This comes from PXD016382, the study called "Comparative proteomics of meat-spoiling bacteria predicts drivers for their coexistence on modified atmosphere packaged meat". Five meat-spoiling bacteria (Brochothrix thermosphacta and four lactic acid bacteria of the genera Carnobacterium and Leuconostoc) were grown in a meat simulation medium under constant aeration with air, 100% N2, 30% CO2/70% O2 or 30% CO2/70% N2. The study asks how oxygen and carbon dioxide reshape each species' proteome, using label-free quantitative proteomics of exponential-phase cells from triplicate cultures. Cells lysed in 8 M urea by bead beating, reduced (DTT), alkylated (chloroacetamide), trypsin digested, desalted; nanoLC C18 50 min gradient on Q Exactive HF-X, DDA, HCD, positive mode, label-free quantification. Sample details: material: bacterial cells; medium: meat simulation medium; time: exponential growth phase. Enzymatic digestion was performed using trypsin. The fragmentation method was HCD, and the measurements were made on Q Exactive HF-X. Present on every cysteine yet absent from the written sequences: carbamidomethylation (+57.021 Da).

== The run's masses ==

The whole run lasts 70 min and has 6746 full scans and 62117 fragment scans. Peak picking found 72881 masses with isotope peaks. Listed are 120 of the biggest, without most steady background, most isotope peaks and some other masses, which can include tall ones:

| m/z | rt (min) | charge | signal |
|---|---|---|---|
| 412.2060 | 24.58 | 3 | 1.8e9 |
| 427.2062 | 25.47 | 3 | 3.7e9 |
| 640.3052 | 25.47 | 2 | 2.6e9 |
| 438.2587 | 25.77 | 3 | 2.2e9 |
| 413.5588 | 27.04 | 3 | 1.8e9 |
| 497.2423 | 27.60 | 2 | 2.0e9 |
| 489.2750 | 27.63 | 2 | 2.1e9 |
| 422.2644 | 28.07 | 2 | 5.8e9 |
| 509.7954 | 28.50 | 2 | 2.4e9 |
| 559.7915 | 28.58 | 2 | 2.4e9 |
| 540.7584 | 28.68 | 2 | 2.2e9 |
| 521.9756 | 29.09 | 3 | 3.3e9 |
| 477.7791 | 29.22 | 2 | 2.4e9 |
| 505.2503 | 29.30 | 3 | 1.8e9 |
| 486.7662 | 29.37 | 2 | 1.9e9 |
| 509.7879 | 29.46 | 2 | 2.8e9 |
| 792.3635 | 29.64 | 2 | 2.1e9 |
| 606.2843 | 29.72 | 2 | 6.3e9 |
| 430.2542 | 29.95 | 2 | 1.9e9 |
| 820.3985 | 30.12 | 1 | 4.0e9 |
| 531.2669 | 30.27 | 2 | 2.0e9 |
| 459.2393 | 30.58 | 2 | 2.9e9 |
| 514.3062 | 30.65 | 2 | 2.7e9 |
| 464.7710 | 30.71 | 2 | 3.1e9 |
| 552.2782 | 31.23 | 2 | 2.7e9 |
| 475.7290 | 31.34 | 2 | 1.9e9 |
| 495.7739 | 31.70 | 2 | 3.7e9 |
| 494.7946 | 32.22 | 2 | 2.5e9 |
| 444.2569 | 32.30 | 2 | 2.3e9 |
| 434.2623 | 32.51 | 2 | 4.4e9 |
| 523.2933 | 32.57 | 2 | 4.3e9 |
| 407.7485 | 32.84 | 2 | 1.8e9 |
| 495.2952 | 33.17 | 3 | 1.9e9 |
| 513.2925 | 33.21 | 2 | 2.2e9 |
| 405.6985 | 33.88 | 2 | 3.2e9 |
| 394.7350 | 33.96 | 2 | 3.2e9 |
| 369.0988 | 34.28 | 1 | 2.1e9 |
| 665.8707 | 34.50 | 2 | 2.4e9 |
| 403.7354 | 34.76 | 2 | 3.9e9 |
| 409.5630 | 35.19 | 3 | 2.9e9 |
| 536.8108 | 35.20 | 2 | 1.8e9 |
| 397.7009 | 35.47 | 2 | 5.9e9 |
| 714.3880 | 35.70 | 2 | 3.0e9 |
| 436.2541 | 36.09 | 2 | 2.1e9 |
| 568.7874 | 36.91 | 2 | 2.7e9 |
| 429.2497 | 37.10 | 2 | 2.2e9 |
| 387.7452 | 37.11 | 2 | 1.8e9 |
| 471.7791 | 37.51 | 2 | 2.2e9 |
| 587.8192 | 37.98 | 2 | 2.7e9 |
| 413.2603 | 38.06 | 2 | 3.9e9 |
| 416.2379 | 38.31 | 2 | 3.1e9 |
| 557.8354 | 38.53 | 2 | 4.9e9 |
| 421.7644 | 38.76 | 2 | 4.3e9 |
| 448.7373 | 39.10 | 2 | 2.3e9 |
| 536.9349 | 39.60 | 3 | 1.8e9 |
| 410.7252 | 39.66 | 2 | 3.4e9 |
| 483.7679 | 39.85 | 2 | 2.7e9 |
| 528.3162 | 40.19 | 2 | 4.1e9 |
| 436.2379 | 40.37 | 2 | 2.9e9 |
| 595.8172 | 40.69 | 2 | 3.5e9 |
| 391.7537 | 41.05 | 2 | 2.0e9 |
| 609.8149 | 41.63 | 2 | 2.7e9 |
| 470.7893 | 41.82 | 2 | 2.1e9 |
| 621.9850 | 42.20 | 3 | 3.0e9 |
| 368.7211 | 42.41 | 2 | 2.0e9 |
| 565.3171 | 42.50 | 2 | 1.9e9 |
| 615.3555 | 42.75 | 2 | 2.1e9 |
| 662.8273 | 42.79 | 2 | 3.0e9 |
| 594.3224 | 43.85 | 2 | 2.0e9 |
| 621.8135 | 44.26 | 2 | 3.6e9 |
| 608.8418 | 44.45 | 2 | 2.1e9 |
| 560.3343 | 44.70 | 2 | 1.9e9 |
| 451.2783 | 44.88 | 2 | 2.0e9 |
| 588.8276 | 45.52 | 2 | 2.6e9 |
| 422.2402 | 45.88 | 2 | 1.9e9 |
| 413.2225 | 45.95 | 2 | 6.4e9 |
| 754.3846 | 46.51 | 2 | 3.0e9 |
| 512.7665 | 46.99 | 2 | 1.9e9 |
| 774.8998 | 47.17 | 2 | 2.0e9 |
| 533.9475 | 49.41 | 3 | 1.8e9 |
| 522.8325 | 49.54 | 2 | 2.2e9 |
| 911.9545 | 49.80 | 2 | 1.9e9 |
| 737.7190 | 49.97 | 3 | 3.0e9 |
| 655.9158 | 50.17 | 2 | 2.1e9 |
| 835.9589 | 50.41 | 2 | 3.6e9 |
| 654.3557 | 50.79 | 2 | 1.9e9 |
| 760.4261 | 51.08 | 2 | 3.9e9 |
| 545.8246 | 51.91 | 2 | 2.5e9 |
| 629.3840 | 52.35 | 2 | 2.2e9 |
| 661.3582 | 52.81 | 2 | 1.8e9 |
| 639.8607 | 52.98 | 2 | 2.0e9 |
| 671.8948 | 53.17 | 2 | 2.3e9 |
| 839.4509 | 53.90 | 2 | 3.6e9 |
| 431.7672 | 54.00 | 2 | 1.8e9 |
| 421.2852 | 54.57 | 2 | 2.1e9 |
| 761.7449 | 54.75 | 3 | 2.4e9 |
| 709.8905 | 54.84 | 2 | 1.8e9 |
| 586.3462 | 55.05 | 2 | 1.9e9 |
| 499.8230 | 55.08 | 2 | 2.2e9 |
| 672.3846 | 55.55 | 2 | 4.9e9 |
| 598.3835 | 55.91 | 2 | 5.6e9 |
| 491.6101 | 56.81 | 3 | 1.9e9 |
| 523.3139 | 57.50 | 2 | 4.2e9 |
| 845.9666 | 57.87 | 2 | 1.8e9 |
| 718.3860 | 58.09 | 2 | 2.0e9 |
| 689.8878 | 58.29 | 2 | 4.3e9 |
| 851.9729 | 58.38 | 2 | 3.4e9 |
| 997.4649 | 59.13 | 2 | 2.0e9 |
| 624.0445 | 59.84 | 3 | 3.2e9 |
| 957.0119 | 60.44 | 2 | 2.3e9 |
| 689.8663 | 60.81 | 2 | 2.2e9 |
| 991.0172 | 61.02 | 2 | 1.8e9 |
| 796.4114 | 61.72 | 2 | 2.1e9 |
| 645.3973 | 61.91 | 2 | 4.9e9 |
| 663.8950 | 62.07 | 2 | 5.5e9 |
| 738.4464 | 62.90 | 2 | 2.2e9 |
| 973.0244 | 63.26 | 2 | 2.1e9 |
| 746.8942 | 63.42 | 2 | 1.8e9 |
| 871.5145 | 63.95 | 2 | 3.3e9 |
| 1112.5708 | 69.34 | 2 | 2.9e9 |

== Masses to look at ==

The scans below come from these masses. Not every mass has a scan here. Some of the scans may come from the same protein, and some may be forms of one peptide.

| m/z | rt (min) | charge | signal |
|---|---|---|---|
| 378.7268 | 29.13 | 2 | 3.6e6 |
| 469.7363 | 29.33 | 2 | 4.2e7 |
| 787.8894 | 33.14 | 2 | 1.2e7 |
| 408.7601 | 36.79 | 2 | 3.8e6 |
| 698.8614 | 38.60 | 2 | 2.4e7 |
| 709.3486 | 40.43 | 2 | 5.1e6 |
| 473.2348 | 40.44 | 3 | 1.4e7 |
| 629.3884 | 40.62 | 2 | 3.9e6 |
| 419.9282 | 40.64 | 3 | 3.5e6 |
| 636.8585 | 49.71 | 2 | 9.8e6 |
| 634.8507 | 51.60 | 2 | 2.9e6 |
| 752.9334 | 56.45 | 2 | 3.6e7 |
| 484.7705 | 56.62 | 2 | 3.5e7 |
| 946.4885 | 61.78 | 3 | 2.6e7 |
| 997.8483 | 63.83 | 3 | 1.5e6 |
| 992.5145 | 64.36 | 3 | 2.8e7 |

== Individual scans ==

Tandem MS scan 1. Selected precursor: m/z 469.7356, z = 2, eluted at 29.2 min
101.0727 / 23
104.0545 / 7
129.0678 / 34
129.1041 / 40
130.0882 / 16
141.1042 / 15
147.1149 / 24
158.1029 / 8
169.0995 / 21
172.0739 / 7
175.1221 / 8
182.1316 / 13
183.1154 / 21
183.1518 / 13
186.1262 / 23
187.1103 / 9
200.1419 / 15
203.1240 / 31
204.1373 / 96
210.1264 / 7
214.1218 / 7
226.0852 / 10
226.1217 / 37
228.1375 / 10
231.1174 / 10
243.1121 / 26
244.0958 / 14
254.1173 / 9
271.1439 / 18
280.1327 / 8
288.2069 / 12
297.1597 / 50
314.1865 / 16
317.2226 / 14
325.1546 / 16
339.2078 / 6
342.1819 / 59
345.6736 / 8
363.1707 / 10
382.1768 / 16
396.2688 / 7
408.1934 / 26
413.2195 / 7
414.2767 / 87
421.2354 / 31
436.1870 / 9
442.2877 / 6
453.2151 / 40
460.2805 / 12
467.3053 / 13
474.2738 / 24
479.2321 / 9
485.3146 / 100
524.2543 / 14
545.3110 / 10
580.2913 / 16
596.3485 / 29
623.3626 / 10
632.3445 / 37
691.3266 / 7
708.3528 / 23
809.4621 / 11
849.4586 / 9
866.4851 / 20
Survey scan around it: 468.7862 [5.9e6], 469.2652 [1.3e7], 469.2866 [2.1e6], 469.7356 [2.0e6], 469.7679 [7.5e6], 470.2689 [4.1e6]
Fragment ions: y1 175.1221; y5 580.2913; y6 708.3528; b2 231.1174; y6-NH3 691.3266; y6-H2O^2+ 345.6736; a2 203.1240; imm. M 104.0545
Top candidate: MVQSGNFR
ID confidence: 90%
Source protein: Beta-ketoacyl-[acyl-carrier-protein] synthase III (fabH, A0A2R7ZZJ5)

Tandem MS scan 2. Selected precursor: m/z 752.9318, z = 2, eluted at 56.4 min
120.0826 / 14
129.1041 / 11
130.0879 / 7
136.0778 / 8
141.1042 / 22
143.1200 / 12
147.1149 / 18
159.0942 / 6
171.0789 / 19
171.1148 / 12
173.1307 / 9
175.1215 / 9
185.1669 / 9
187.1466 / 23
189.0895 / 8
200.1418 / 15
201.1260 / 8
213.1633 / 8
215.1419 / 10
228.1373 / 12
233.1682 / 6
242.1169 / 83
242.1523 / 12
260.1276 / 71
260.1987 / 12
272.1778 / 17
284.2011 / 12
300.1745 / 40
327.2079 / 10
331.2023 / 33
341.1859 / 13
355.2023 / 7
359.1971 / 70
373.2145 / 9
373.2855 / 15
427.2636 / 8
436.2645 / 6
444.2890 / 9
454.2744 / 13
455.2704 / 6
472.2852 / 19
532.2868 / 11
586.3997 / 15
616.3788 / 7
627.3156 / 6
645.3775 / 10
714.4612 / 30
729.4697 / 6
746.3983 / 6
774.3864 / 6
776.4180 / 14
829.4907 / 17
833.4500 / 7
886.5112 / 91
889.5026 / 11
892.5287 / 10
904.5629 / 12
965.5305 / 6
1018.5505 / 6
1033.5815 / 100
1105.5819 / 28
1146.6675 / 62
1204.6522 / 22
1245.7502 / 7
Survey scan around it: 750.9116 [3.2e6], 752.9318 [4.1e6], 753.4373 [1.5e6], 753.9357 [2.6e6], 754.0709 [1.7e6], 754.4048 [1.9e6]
Fragment ions: y1 147.1149; y2 260.1987; y3 373.2855; y6 586.3997; y8 714.4612; y9 829.4907; y10 886.5112; y11 1033.5815; y12 1146.6675; b2 189.0895; b3 260.1276; b4 359.1971; b5 472.2852; y1-H2O 129.1041; y1-NH3 130.0879; b2-H2O 171.0789; b3-H2O 242.1169; b4-H2O 341.1859; b5-H2O 454.2744; a4 331.2023; a5 444.2890; internal AV-CO 143.1200; internal AV 171.1148; internal VL-CO 185.1669; internal VL 213.1633; internal AVL 284.2011; internal GGVL 327.2079; imm. F 120.0826
Top candidate: STAVLFGDGAGGVLLK
ID confidence: 99%
Source protein: Beta-ketoacyl-[acyl-carrier-protein] synthase III (fabH, A0A2R7ZZJ5)
Probable second peptide in the scan: IWVSEIMLQQTR (2+, m/z 752.42): y1 175.1215; b2 300.1745; y4 532.2868; y5 645.3775; y6 776.4180; y7 889.5026; y8 1018.5505; y9 1105.5819; y10 1204.6522

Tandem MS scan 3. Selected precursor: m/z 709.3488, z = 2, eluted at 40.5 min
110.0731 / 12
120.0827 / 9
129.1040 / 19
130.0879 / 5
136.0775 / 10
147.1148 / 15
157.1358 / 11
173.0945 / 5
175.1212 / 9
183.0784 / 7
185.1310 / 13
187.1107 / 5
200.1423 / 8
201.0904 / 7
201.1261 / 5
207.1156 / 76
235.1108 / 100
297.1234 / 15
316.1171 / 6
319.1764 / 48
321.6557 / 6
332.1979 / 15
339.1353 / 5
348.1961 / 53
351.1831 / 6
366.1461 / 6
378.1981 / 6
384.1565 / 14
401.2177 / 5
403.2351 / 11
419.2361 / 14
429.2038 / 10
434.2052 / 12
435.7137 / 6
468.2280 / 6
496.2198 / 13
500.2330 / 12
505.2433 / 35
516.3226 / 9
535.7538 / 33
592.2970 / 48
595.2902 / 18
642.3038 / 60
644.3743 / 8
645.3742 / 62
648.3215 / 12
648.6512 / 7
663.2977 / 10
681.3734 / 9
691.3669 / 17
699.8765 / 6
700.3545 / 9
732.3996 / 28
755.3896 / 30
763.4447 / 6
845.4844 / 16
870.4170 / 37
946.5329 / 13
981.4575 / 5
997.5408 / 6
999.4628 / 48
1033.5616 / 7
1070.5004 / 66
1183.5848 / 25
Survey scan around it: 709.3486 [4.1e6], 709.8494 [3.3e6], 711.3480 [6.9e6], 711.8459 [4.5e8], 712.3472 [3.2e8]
Fragment ions: y1 175.1212; y3 319.1764; y4 434.2052; y5 505.2433; y6 642.3038; y6^2+ 321.6557; y7 755.3896; y7^2+ 378.1981; y8 870.4170; y8^2+ 435.7137; y9 999.4628; y9^2+ 500.2330; y10 1070.5004; y10^2+ 535.7538; y11 1183.5848; y11^2+ 592.2970; b2 235.1108; b3 348.1961; b4 419.2361; y9-H2O 981.4575; a2 207.1156; internal LA-CO 157.1358; internal AE-CO 173.0945; internal AE-H2O 183.0784; internal LA 185.1310; internal AE 201.0904; internal AED 316.1171; internal LAED 429.2038; imm. H 110.0731; imm. F 120.0827
Top candidate: SFLAEDIHADGSR
ID confidence: 99%
Source protein: Beta-ketoacyl-[acyl-carrier-protein] synthase III (fabH, A0A2R7ZZJ5)

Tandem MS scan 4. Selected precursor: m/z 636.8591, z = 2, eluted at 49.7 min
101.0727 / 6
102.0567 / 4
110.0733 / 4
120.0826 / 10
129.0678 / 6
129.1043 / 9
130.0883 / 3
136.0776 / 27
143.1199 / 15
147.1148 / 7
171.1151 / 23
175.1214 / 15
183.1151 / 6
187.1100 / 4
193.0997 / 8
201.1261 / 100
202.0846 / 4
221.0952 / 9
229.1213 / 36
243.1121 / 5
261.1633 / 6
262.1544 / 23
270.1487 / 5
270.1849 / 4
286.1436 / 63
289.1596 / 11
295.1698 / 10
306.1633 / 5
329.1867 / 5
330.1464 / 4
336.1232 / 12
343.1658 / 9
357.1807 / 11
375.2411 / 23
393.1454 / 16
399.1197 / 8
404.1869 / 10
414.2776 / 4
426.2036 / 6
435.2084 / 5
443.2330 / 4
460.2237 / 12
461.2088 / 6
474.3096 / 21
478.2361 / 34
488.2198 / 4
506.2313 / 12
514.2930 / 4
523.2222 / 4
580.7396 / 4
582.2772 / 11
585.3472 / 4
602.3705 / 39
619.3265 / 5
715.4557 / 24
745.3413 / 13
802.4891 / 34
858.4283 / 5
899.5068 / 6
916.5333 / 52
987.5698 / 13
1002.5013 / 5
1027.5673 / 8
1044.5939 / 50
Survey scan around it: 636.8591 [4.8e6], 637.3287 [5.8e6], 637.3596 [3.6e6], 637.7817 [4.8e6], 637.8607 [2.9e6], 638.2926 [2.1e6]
Fragment ions: y1 175.1214; y2 262.1544; y3 375.2411; y4 474.3096; y5 602.3705; y6 715.4557; y7 802.4891; y8 916.5333; y9 987.5698; y10 1044.5939; b2 229.1213; b3 286.1436; b4 357.1807; y5-NH3 585.3472; y8-NH3 899.5068; y10-NH3 1027.5673; a2 201.1261; a4 329.1867; internal GA 129.0678; internal LG-CO 143.1199; internal LG 171.1151; internal NS 202.0846; internal GAN 243.1121; internal GANS 330.1464; internal NSLQ 443.2330; imm. Q 101.0727
Top candidate: DLGANSLQVLSR
ID confidence: 99%
Source protein: ABC transporter permease (CKN69_06890, A0A2R8A306)

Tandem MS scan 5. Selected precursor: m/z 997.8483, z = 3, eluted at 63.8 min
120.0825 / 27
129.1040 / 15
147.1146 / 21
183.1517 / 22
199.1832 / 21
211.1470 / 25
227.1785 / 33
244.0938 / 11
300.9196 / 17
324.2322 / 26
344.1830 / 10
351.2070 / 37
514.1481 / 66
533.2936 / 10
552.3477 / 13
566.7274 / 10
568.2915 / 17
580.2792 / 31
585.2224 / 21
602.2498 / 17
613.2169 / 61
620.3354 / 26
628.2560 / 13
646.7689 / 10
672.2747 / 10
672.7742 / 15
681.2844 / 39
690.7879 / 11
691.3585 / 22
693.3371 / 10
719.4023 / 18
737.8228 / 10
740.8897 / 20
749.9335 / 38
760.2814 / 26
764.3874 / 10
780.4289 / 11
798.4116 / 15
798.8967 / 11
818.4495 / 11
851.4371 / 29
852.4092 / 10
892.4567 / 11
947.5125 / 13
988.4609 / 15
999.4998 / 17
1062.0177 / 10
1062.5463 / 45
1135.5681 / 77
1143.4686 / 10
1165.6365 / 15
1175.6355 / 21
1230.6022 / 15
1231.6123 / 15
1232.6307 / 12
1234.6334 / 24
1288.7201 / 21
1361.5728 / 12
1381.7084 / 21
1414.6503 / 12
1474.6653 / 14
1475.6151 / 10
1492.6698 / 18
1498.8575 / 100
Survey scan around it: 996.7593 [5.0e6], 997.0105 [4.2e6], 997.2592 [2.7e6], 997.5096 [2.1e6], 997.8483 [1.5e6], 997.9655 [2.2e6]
Fragment ions: y1 147.1146; y5 533.2936; y6 620.3354; y7 719.4023; y9 947.5125; y10 1062.5463; y11 1175.6355; y12 1288.7201; y14 1498.8575; y14^2+ 749.9335; b5 628.2560; b12^2+ 646.7689; b14 1492.6698; y1-H2O 129.1040; b10-H2O^2+ 566.7274; b11-H2O^2+ 602.2498; b13-H2O 1361.5728; b13-H2O^2+ 681.2844; b14-H2O 1474.6653; b14-NH3 1475.6151; b14-H2O^2+ 737.8228; internal IPI 324.2322; internal PILLD 552.3477
Top candidate: TNM[Oxidation]QHYGNTSAASIPILLDEVVSSGELK picked at isotope +1
ID confidence: 85%
Source protein: Beta-ketoacyl-[acyl-carrier-protein] synthase III (fabH, A0A2R7ZZJ5)

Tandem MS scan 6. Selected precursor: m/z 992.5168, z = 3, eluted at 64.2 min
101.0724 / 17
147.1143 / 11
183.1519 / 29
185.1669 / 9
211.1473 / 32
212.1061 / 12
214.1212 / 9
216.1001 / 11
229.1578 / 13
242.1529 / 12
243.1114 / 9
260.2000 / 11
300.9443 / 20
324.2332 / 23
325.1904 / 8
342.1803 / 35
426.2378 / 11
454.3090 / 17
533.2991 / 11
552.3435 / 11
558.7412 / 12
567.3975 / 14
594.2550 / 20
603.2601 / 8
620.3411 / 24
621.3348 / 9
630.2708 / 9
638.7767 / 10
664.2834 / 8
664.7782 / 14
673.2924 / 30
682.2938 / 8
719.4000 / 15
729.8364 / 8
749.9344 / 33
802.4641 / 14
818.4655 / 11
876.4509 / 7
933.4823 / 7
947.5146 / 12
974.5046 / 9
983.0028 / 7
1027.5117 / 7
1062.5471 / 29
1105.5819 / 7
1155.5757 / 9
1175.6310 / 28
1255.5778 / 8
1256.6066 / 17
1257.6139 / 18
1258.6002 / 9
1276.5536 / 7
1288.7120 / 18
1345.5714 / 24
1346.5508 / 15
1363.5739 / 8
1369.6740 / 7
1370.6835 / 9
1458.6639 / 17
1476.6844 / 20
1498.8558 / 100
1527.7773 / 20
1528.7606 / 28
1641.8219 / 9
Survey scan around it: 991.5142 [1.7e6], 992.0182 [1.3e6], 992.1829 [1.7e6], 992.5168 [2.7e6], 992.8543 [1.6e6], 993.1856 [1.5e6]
Fragment ions: y1 147.1143; y2 260.2000; y5 533.2991; y6 620.3411; y7 719.4000; y8 818.4655; y9 947.5146; y10 1062.5471; y11 1175.6310; y12 1288.7120; y14 1498.8558; y14^2+ 749.9344; b2 216.1001; b11^2+ 603.2601; b12 1276.5536; b12^2+ 638.7767; b13 1363.5739; b13^2+ 682.2938; b14 1476.6844; b5-H2O 594.2550; b10-H2O^2+ 558.7412; b12-NH3^2+ 630.2708; b13-H2O 1345.5714; b13-NH3 1346.5508; b13-H2O^2+ 673.2924; b14-H2O 1458.6639; b14-H2O^2+ 729.8364; b24-NH3^2+ 1256.6066; internal IP-CO 183.1519; internal IP 211.1473; internal IPI 324.2332; internal PILLD 552.3435; imm. Q 101.0724
Top candidate: TNMQHYGNTSAASIPILLDEVVSSGELK picked at isotope +1
ID confidence: 99%
Source protein: Beta-ketoacyl-[acyl-carrier-protein] synthase III (fabH, A0A2R7ZZJ5)

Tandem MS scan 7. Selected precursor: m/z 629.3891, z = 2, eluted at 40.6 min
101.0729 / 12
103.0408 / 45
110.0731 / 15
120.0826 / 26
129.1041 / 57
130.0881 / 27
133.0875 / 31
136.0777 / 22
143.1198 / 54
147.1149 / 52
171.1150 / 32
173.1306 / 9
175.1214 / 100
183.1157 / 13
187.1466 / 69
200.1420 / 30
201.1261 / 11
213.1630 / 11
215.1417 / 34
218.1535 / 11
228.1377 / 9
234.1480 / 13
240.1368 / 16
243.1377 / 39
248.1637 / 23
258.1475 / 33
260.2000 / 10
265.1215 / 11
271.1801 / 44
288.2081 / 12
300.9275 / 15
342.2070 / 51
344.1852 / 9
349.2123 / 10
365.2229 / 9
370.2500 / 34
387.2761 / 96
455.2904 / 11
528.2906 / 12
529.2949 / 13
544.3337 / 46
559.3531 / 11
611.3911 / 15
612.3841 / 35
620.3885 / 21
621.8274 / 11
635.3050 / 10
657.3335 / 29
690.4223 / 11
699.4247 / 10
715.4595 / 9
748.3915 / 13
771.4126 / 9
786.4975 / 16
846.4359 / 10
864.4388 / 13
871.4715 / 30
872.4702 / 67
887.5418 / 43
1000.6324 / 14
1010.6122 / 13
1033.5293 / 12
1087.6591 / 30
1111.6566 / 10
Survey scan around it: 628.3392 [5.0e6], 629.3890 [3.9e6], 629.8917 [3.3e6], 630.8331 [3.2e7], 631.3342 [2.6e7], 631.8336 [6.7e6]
Fragment ions: y1 147.1149; y2 248.1637; y3 349.2123; y5 559.3531; y6 715.4595; y7 786.4975; y8 887.5418; y9 1000.6324; y10 1087.6591; y10^2+ 544.3337; b2 171.1150; b3 258.1475; b7 699.4247; b9^2+ 455.2904; b10 1010.6122; b11 1111.6566; y1-H2O 129.1041; y1-NH3 130.0881; b3-H2O 240.1368; a2 143.1198; precursor-H2O^2+ 620.3885
Top candidate: GLSLTARPLTTK
ID confidence: 99%
Source protein: Beta-ketoacyl-[acyl-carrier-protein] synthase III (fabH, A0A2R7ZZJ5)

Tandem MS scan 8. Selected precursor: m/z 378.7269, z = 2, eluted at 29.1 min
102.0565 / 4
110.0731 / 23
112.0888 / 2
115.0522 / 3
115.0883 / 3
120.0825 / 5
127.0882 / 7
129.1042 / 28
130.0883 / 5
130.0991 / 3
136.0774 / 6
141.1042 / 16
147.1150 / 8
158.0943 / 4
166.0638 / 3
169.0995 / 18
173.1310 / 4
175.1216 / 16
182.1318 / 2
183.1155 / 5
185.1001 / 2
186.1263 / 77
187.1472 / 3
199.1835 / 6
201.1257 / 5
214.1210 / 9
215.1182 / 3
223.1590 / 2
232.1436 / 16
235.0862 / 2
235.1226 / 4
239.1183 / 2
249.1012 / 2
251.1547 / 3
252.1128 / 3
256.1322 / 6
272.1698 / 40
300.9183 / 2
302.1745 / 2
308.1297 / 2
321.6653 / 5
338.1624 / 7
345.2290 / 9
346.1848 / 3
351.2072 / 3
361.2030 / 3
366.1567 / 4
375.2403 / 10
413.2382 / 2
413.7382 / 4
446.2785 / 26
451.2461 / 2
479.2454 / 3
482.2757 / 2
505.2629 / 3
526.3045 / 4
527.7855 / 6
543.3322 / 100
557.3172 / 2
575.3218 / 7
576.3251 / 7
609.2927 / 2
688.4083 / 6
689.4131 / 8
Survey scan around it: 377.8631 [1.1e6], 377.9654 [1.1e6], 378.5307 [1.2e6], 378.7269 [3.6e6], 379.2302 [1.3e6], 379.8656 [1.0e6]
Fragment ions: y1 175.1216; y3 375.2403; y4 446.2785; y5 543.3322; y5^2+ 272.1698; b2 214.1210; y1-NH3 158.0943; y5-NH3 526.3045; a2 186.1263; internal PA-CO 141.1042; internal PA 169.0995; internal SI-CO 173.1310; internal SI-H2O 183.1155; internal SI 201.1257; internal PAS 256.1322; imm. R-NH3 112.0888
Top candidate: NVPASIR
ID confidence: 90%
Source protein: Beta-ketoacyl-[acyl-carrier-protein] synthase III (fabH, A0A2R7ZZJ5)

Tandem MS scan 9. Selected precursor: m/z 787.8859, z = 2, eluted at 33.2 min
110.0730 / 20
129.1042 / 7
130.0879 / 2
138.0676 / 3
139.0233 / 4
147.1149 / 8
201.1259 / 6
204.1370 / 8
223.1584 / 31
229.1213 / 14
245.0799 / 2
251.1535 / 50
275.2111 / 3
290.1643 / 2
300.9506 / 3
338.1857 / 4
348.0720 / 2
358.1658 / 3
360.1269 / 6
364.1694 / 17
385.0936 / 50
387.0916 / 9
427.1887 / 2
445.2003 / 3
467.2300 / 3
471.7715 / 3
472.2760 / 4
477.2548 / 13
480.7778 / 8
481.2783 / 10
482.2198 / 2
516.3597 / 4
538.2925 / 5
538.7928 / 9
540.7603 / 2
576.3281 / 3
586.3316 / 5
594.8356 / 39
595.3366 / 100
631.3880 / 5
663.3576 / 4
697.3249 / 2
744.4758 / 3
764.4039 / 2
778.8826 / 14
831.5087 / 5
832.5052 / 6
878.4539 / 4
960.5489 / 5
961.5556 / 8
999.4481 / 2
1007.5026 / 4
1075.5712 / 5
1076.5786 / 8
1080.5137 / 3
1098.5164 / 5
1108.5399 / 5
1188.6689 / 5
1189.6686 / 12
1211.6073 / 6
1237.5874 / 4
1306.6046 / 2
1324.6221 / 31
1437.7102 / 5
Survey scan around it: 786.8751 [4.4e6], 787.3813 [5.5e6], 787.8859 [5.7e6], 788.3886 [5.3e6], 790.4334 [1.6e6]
Fragment ions: y1 147.1149; y2 204.1370; y3 364.1694; y4 477.2548; y5 576.3281; y6 663.3576; y7 764.4039; y8 878.4539; y9 1007.5026; y10 1108.5399; y11 1237.5874; y12 1324.6221; y13 1437.7102; b2 251.1535; b3 338.1857; b4 467.2300; b6 697.3249; b9 999.4481; b10 1098.5164; b11 1211.6073; y1-H2O 129.1042; y1-NH3 130.0879; y12-H2O 1306.6046; b10-H2O 1080.5137; b10-H2O^2+ 540.7603; a2 223.1584; precursor-H2O^2+ 778.8826; internal LS 201.1259; imm. H 110.0730
Top candidate: HLSETENTSVLCGK
ID confidence: 99%
Source protein: Beta-ketoacyl-[acyl-carrier-protein] synthase III (fabH, A0A2R7ZZJ5)

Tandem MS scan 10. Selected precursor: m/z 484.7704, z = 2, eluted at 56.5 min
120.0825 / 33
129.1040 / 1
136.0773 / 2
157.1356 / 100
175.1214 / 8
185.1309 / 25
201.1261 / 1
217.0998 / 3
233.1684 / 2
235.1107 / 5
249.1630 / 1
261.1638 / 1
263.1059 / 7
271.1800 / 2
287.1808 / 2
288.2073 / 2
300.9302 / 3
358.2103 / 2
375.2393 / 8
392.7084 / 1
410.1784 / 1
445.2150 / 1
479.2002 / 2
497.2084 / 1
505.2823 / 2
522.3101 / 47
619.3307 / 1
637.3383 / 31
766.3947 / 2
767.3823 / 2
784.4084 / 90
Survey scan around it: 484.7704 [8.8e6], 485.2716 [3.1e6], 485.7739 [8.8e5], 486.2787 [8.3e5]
Fragment ions: y1 175.1214; y2 288.2073; y3 375.2393; y4 522.3101; y5 637.3383; y6 784.4084; y6^2+ 392.7084; b2 185.1309; y2-NH3 271.1800; y3-NH3 358.2103; y4-NH3 505.2823; y5-H2O 619.3307; y6-H2O 766.3947; y6-NH3 767.3823; a2 157.1356; internal SI 201.1261; internal FS-H2O 217.0998; internal IF-CO 233.1684; internal FS 235.1107; internal IF 261.1638; internal FD 263.1059; internal FDF 410.1784; internal FDFS 497.2084; imm. F 120.0825
Top candidate: AIFDFSIR
ID confidence: 99%
Source protein: Beta-ketoacyl-[acyl-carrier-protein] synthase III (fabH, A0A2R7ZZJ5)

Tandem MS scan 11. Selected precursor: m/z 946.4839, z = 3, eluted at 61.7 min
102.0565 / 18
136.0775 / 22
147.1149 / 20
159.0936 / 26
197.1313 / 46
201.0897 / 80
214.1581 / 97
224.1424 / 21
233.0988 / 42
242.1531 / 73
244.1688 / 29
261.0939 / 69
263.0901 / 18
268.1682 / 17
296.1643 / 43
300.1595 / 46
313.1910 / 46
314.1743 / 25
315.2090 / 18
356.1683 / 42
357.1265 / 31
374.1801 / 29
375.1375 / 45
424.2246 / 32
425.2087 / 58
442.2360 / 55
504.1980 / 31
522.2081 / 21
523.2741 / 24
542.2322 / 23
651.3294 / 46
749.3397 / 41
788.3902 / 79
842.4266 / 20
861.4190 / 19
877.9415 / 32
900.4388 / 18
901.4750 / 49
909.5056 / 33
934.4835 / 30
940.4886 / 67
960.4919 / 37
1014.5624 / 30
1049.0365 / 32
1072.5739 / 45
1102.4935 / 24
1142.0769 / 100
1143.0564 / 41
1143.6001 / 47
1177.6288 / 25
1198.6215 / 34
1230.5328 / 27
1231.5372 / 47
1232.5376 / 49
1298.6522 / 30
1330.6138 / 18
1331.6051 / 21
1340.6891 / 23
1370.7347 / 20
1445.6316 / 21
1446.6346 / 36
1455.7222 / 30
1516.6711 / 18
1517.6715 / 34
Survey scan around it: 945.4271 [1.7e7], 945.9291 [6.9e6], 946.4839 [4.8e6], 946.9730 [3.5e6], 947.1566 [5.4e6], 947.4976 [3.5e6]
Fragment ions: y4 523.2741; y5 651.3294; y6 788.3902; y7 901.4750; y8 1014.5624; y9 1177.6288; y10 1340.6891; y11 1455.7222; y14^2+ 877.9415; y15^2+ 934.4835; y17^2+ 1049.0365; y19^2+ 1142.0769; y20^2+ 1198.6215; y21^3+ 842.4266; y22^2+ 1298.6522; b2 242.1531; b3 313.1910; b4 442.2360; b2-H2O 224.1424; b3-NH3 296.1643; b4-H2O 424.2246; b4-NH3 425.2087; a2 214.1581; precursor-H2O^3+ 940.4886; internal AE 201.0897; internal EIG 300.1595; internal LAE 314.1743; imm. E 102.0565; imm. Y 136.0775
Top candidate: QLAEIGETQLAEVDYYLLHQANYR
ID confidence: 99%
Source protein: Beta-ketoacyl-[acyl-carrier-protein] synthase III (fabH, A0A2R7ZZJ5)

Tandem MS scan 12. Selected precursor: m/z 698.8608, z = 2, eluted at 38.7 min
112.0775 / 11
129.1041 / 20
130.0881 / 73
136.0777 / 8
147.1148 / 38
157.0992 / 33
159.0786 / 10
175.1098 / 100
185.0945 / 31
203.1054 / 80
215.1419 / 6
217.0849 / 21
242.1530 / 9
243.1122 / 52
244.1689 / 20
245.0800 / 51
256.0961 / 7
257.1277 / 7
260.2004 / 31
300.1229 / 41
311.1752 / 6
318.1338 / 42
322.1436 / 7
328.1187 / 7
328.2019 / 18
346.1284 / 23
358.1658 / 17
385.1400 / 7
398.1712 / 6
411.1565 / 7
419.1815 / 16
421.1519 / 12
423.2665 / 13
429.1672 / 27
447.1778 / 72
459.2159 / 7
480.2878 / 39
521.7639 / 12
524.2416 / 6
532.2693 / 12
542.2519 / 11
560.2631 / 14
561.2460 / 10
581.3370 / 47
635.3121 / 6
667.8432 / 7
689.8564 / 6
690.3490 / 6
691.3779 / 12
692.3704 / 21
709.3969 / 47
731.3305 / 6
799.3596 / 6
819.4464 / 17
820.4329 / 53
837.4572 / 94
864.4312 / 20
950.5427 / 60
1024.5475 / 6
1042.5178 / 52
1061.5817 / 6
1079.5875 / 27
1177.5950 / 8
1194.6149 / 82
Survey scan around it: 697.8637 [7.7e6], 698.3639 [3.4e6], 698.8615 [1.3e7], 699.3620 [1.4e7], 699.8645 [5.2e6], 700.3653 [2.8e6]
Fragment ions: y1 147.1148; y2 260.2004; y3 423.2665; y4 480.2878; y5 581.3370; y6 709.3969; y7 837.4572; y8 950.5427; y9 1079.5875; y10 1194.6149; b2 203.1054; b3 318.1338; b4 447.1778; b5 560.2631; y1-H2O 129.1041; y1-NH3 130.0881; y6-NH3 692.3704; y7-H2O 819.4464; y7-NH3 820.4329; y9-H2O 1061.5817; y10-NH3 1177.5950; b2-H2O 185.0945; b3-H2O 300.1229; b4-H2O 429.1672; b5-H2O 542.2519; b7-NH3 799.3596; a2 175.1098; a4 419.1815; a5 532.2693; precursor-H2O^2+ 689.8564; precursor-NH3^2+ 690.3490; internal TG 159.0786; internal TD 217.0849; internal IQ 242.1530; internal DE 245.0800; internal QQ 257.1277; internal TGY 322.1436; internal TDE-H2O 328.1187; internal TDE 346.1284; internal DEI 358.1658; internal TDEI 459.2159; imm. Y 136.0777
Top candidate: TTDEIQQTGYLK
ID confidence: 99%
Source protein: Beta-ketoacyl-[acyl-carrier-protein] synthase III (fabH, A0A2R7ZZJ5)

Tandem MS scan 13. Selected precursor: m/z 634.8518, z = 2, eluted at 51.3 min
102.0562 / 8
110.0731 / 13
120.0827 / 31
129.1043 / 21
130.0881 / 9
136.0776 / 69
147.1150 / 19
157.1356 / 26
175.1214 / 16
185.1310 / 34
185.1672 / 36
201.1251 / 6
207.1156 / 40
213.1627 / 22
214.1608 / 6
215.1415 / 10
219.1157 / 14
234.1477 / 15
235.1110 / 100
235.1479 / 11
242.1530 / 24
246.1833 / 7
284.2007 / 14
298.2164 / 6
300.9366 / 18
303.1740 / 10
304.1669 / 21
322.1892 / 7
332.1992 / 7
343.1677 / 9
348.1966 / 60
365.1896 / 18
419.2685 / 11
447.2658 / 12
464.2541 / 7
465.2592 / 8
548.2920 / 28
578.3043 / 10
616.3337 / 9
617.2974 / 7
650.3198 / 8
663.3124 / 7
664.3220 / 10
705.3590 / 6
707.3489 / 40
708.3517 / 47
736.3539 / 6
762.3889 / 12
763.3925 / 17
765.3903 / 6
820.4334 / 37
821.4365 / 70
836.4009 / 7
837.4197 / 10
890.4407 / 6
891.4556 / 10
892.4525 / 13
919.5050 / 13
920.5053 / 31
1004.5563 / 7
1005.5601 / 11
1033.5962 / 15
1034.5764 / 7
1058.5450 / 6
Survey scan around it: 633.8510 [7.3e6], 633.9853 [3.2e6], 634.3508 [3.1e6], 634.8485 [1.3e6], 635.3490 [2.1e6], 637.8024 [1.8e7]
Fragment ions: y1 147.1150; y2 234.1477; y3 365.1896; y6 650.3198; y7 707.3489; y8 820.4334; y9 919.5050; b2 235.1110; b3 348.1966; b4 447.2658; y1-H2O 129.1043; y1-NH3 130.0881; a2 207.1156; a4 419.2685; internal ALV 284.2007; internal GGEV 343.1677; imm. E 102.0562; imm. Y 136.0776; y7 iso1 708.3517; y8 iso1 821.4365; y9 iso1 920.5053
Top candidate: YALVLGGEVMSK picked at isotope +2
ID confidence: 98%
Source protein: Beta-ketoacyl-[acyl-carrier-protein] synthase III (fabH, A0A2R7ZZJ5)

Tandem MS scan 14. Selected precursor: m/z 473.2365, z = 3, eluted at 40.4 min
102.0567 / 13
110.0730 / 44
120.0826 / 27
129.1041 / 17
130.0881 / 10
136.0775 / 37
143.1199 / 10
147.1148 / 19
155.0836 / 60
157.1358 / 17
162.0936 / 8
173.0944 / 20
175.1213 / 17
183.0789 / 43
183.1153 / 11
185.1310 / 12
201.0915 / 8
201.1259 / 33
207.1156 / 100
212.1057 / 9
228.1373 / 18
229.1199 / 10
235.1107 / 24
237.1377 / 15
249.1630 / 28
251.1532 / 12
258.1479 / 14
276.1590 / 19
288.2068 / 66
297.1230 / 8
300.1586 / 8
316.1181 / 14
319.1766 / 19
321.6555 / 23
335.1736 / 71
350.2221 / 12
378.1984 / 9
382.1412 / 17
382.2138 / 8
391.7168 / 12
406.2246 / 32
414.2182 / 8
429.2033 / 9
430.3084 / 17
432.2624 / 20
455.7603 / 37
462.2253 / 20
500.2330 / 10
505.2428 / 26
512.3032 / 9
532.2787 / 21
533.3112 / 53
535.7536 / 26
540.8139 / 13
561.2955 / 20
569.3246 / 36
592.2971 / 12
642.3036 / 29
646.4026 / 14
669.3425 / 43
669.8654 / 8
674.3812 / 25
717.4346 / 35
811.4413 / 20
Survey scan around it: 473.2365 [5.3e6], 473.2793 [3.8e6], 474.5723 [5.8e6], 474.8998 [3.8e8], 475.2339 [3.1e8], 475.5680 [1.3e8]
The same neutral mass as scan 3, in a different charge state and at about the same time. The peaks in common include that scan's y3, y5, y6, y6^2+, y7^2+, y9^2+, y10^2+ and y11^2+.
Fragment ions: y1 175.1213; y3 319.1766; y5 505.2428; y6 642.3036; y6^2+ 321.6555; y7^2+ 378.1984; y9^2+ 500.2330; y10^2+ 535.7536; y11^2+ 592.2971; b2 235.1107; a2 207.1156; internal AED 316.1181; internal LAED 429.2033; imm. E 102.0567; imm. H 110.0730; imm. F 120.0826
Top candidate: SFLAEDIHADGSR
ID confidence: 99%
Source protein: Beta-ketoacyl-[acyl-carrier-protein] synthase III (fabH, A0A2R7ZZJ5)
Probable second peptide in the scan: EVAITGLSR (2+, m/z 473.28): b2 229.1199; b3 300.1586; y4 432.2624; y5 533.3112; y7 717.4346

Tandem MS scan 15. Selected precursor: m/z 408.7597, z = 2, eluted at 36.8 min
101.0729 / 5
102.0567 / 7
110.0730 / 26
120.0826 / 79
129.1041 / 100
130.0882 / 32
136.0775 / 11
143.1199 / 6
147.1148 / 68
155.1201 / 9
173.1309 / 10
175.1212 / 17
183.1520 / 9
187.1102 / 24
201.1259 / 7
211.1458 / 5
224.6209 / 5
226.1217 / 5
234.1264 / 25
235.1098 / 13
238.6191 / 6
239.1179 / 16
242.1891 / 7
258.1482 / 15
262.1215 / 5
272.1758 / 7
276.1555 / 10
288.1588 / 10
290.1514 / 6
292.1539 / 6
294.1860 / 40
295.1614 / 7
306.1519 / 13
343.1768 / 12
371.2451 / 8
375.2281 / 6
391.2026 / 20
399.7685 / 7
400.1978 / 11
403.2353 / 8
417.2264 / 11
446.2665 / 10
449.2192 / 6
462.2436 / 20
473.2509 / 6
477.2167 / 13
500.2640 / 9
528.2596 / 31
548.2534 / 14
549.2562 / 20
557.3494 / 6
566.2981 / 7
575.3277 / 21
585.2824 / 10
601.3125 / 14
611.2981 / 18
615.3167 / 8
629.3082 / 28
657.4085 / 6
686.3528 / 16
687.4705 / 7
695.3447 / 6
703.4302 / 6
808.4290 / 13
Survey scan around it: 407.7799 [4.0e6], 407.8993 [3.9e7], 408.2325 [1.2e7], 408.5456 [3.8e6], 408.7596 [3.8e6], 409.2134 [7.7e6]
Fragment ions: y1 147.1148; y4 462.2436; y5 575.3277; y6 703.4302; b2 242.1891; y1-H2O 129.1041; y1-NH3 130.0882
Top candidate: LKLPMSK
ID confidence: 95%
Source protein: Beta-ketoacyl-[acyl-carrier-protein] synthase III (fabH, A0A2R7ZZJ5)

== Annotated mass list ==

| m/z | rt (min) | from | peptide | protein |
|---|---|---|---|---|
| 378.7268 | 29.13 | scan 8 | NVPASIR | fabH |
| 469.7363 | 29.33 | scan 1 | MVQSGNFR | fabH |
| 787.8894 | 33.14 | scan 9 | HLSETENTSVLCGK | fabH |
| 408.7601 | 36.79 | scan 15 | LKLPMSK | fabH |
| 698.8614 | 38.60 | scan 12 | TTDEIQQTGYLK | fabH |
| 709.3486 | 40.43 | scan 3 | SFLAEDIHADGSR | fabH |
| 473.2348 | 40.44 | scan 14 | SFLAEDIHADGSR | fabH |
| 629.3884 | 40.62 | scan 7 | GLSLTARPLTTK | fabH |
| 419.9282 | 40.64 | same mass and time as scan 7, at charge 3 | GLSLTARPLTTK | fabH |
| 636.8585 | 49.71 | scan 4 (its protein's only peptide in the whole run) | DLGANSLQVLSR | ABC transporter permease (A0A2R8A306) (rests on one peptide) |
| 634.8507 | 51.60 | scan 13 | YALVLGGEVMSK picked at isotope +2 | fabH |
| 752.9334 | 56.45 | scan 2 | STAVLFGDGAGGVLLK | fabH |
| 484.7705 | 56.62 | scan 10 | AIFDFSIR | fabH |
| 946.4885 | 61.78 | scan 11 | QLAEIGETQLAEVDYYLLHQANYR | fabH |
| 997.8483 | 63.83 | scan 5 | TNM[Oxidation]QHYGNTSAASIPILLDEVVSSGELK picked at isotope +1 | fabH |
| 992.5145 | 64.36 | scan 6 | TNMQHYGNTSAASIPILLDEVVSSGELK picked at isotope +1 | fabH |

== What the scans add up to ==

- Scans 1, 2, 3, 5, 6, 7, 8, 9, 10, 11, 12, 13, 14 and 15: 12 peptides of Beta-ketoacyl-[acyl-carrier-protein] synthase III (fabH, A0A2R7ZZJ5). These scans cover residues 43-56, 124-143, 151-166, 173-197, 203-214, 219-257, 266-272 and 275-302 of its 327 residues.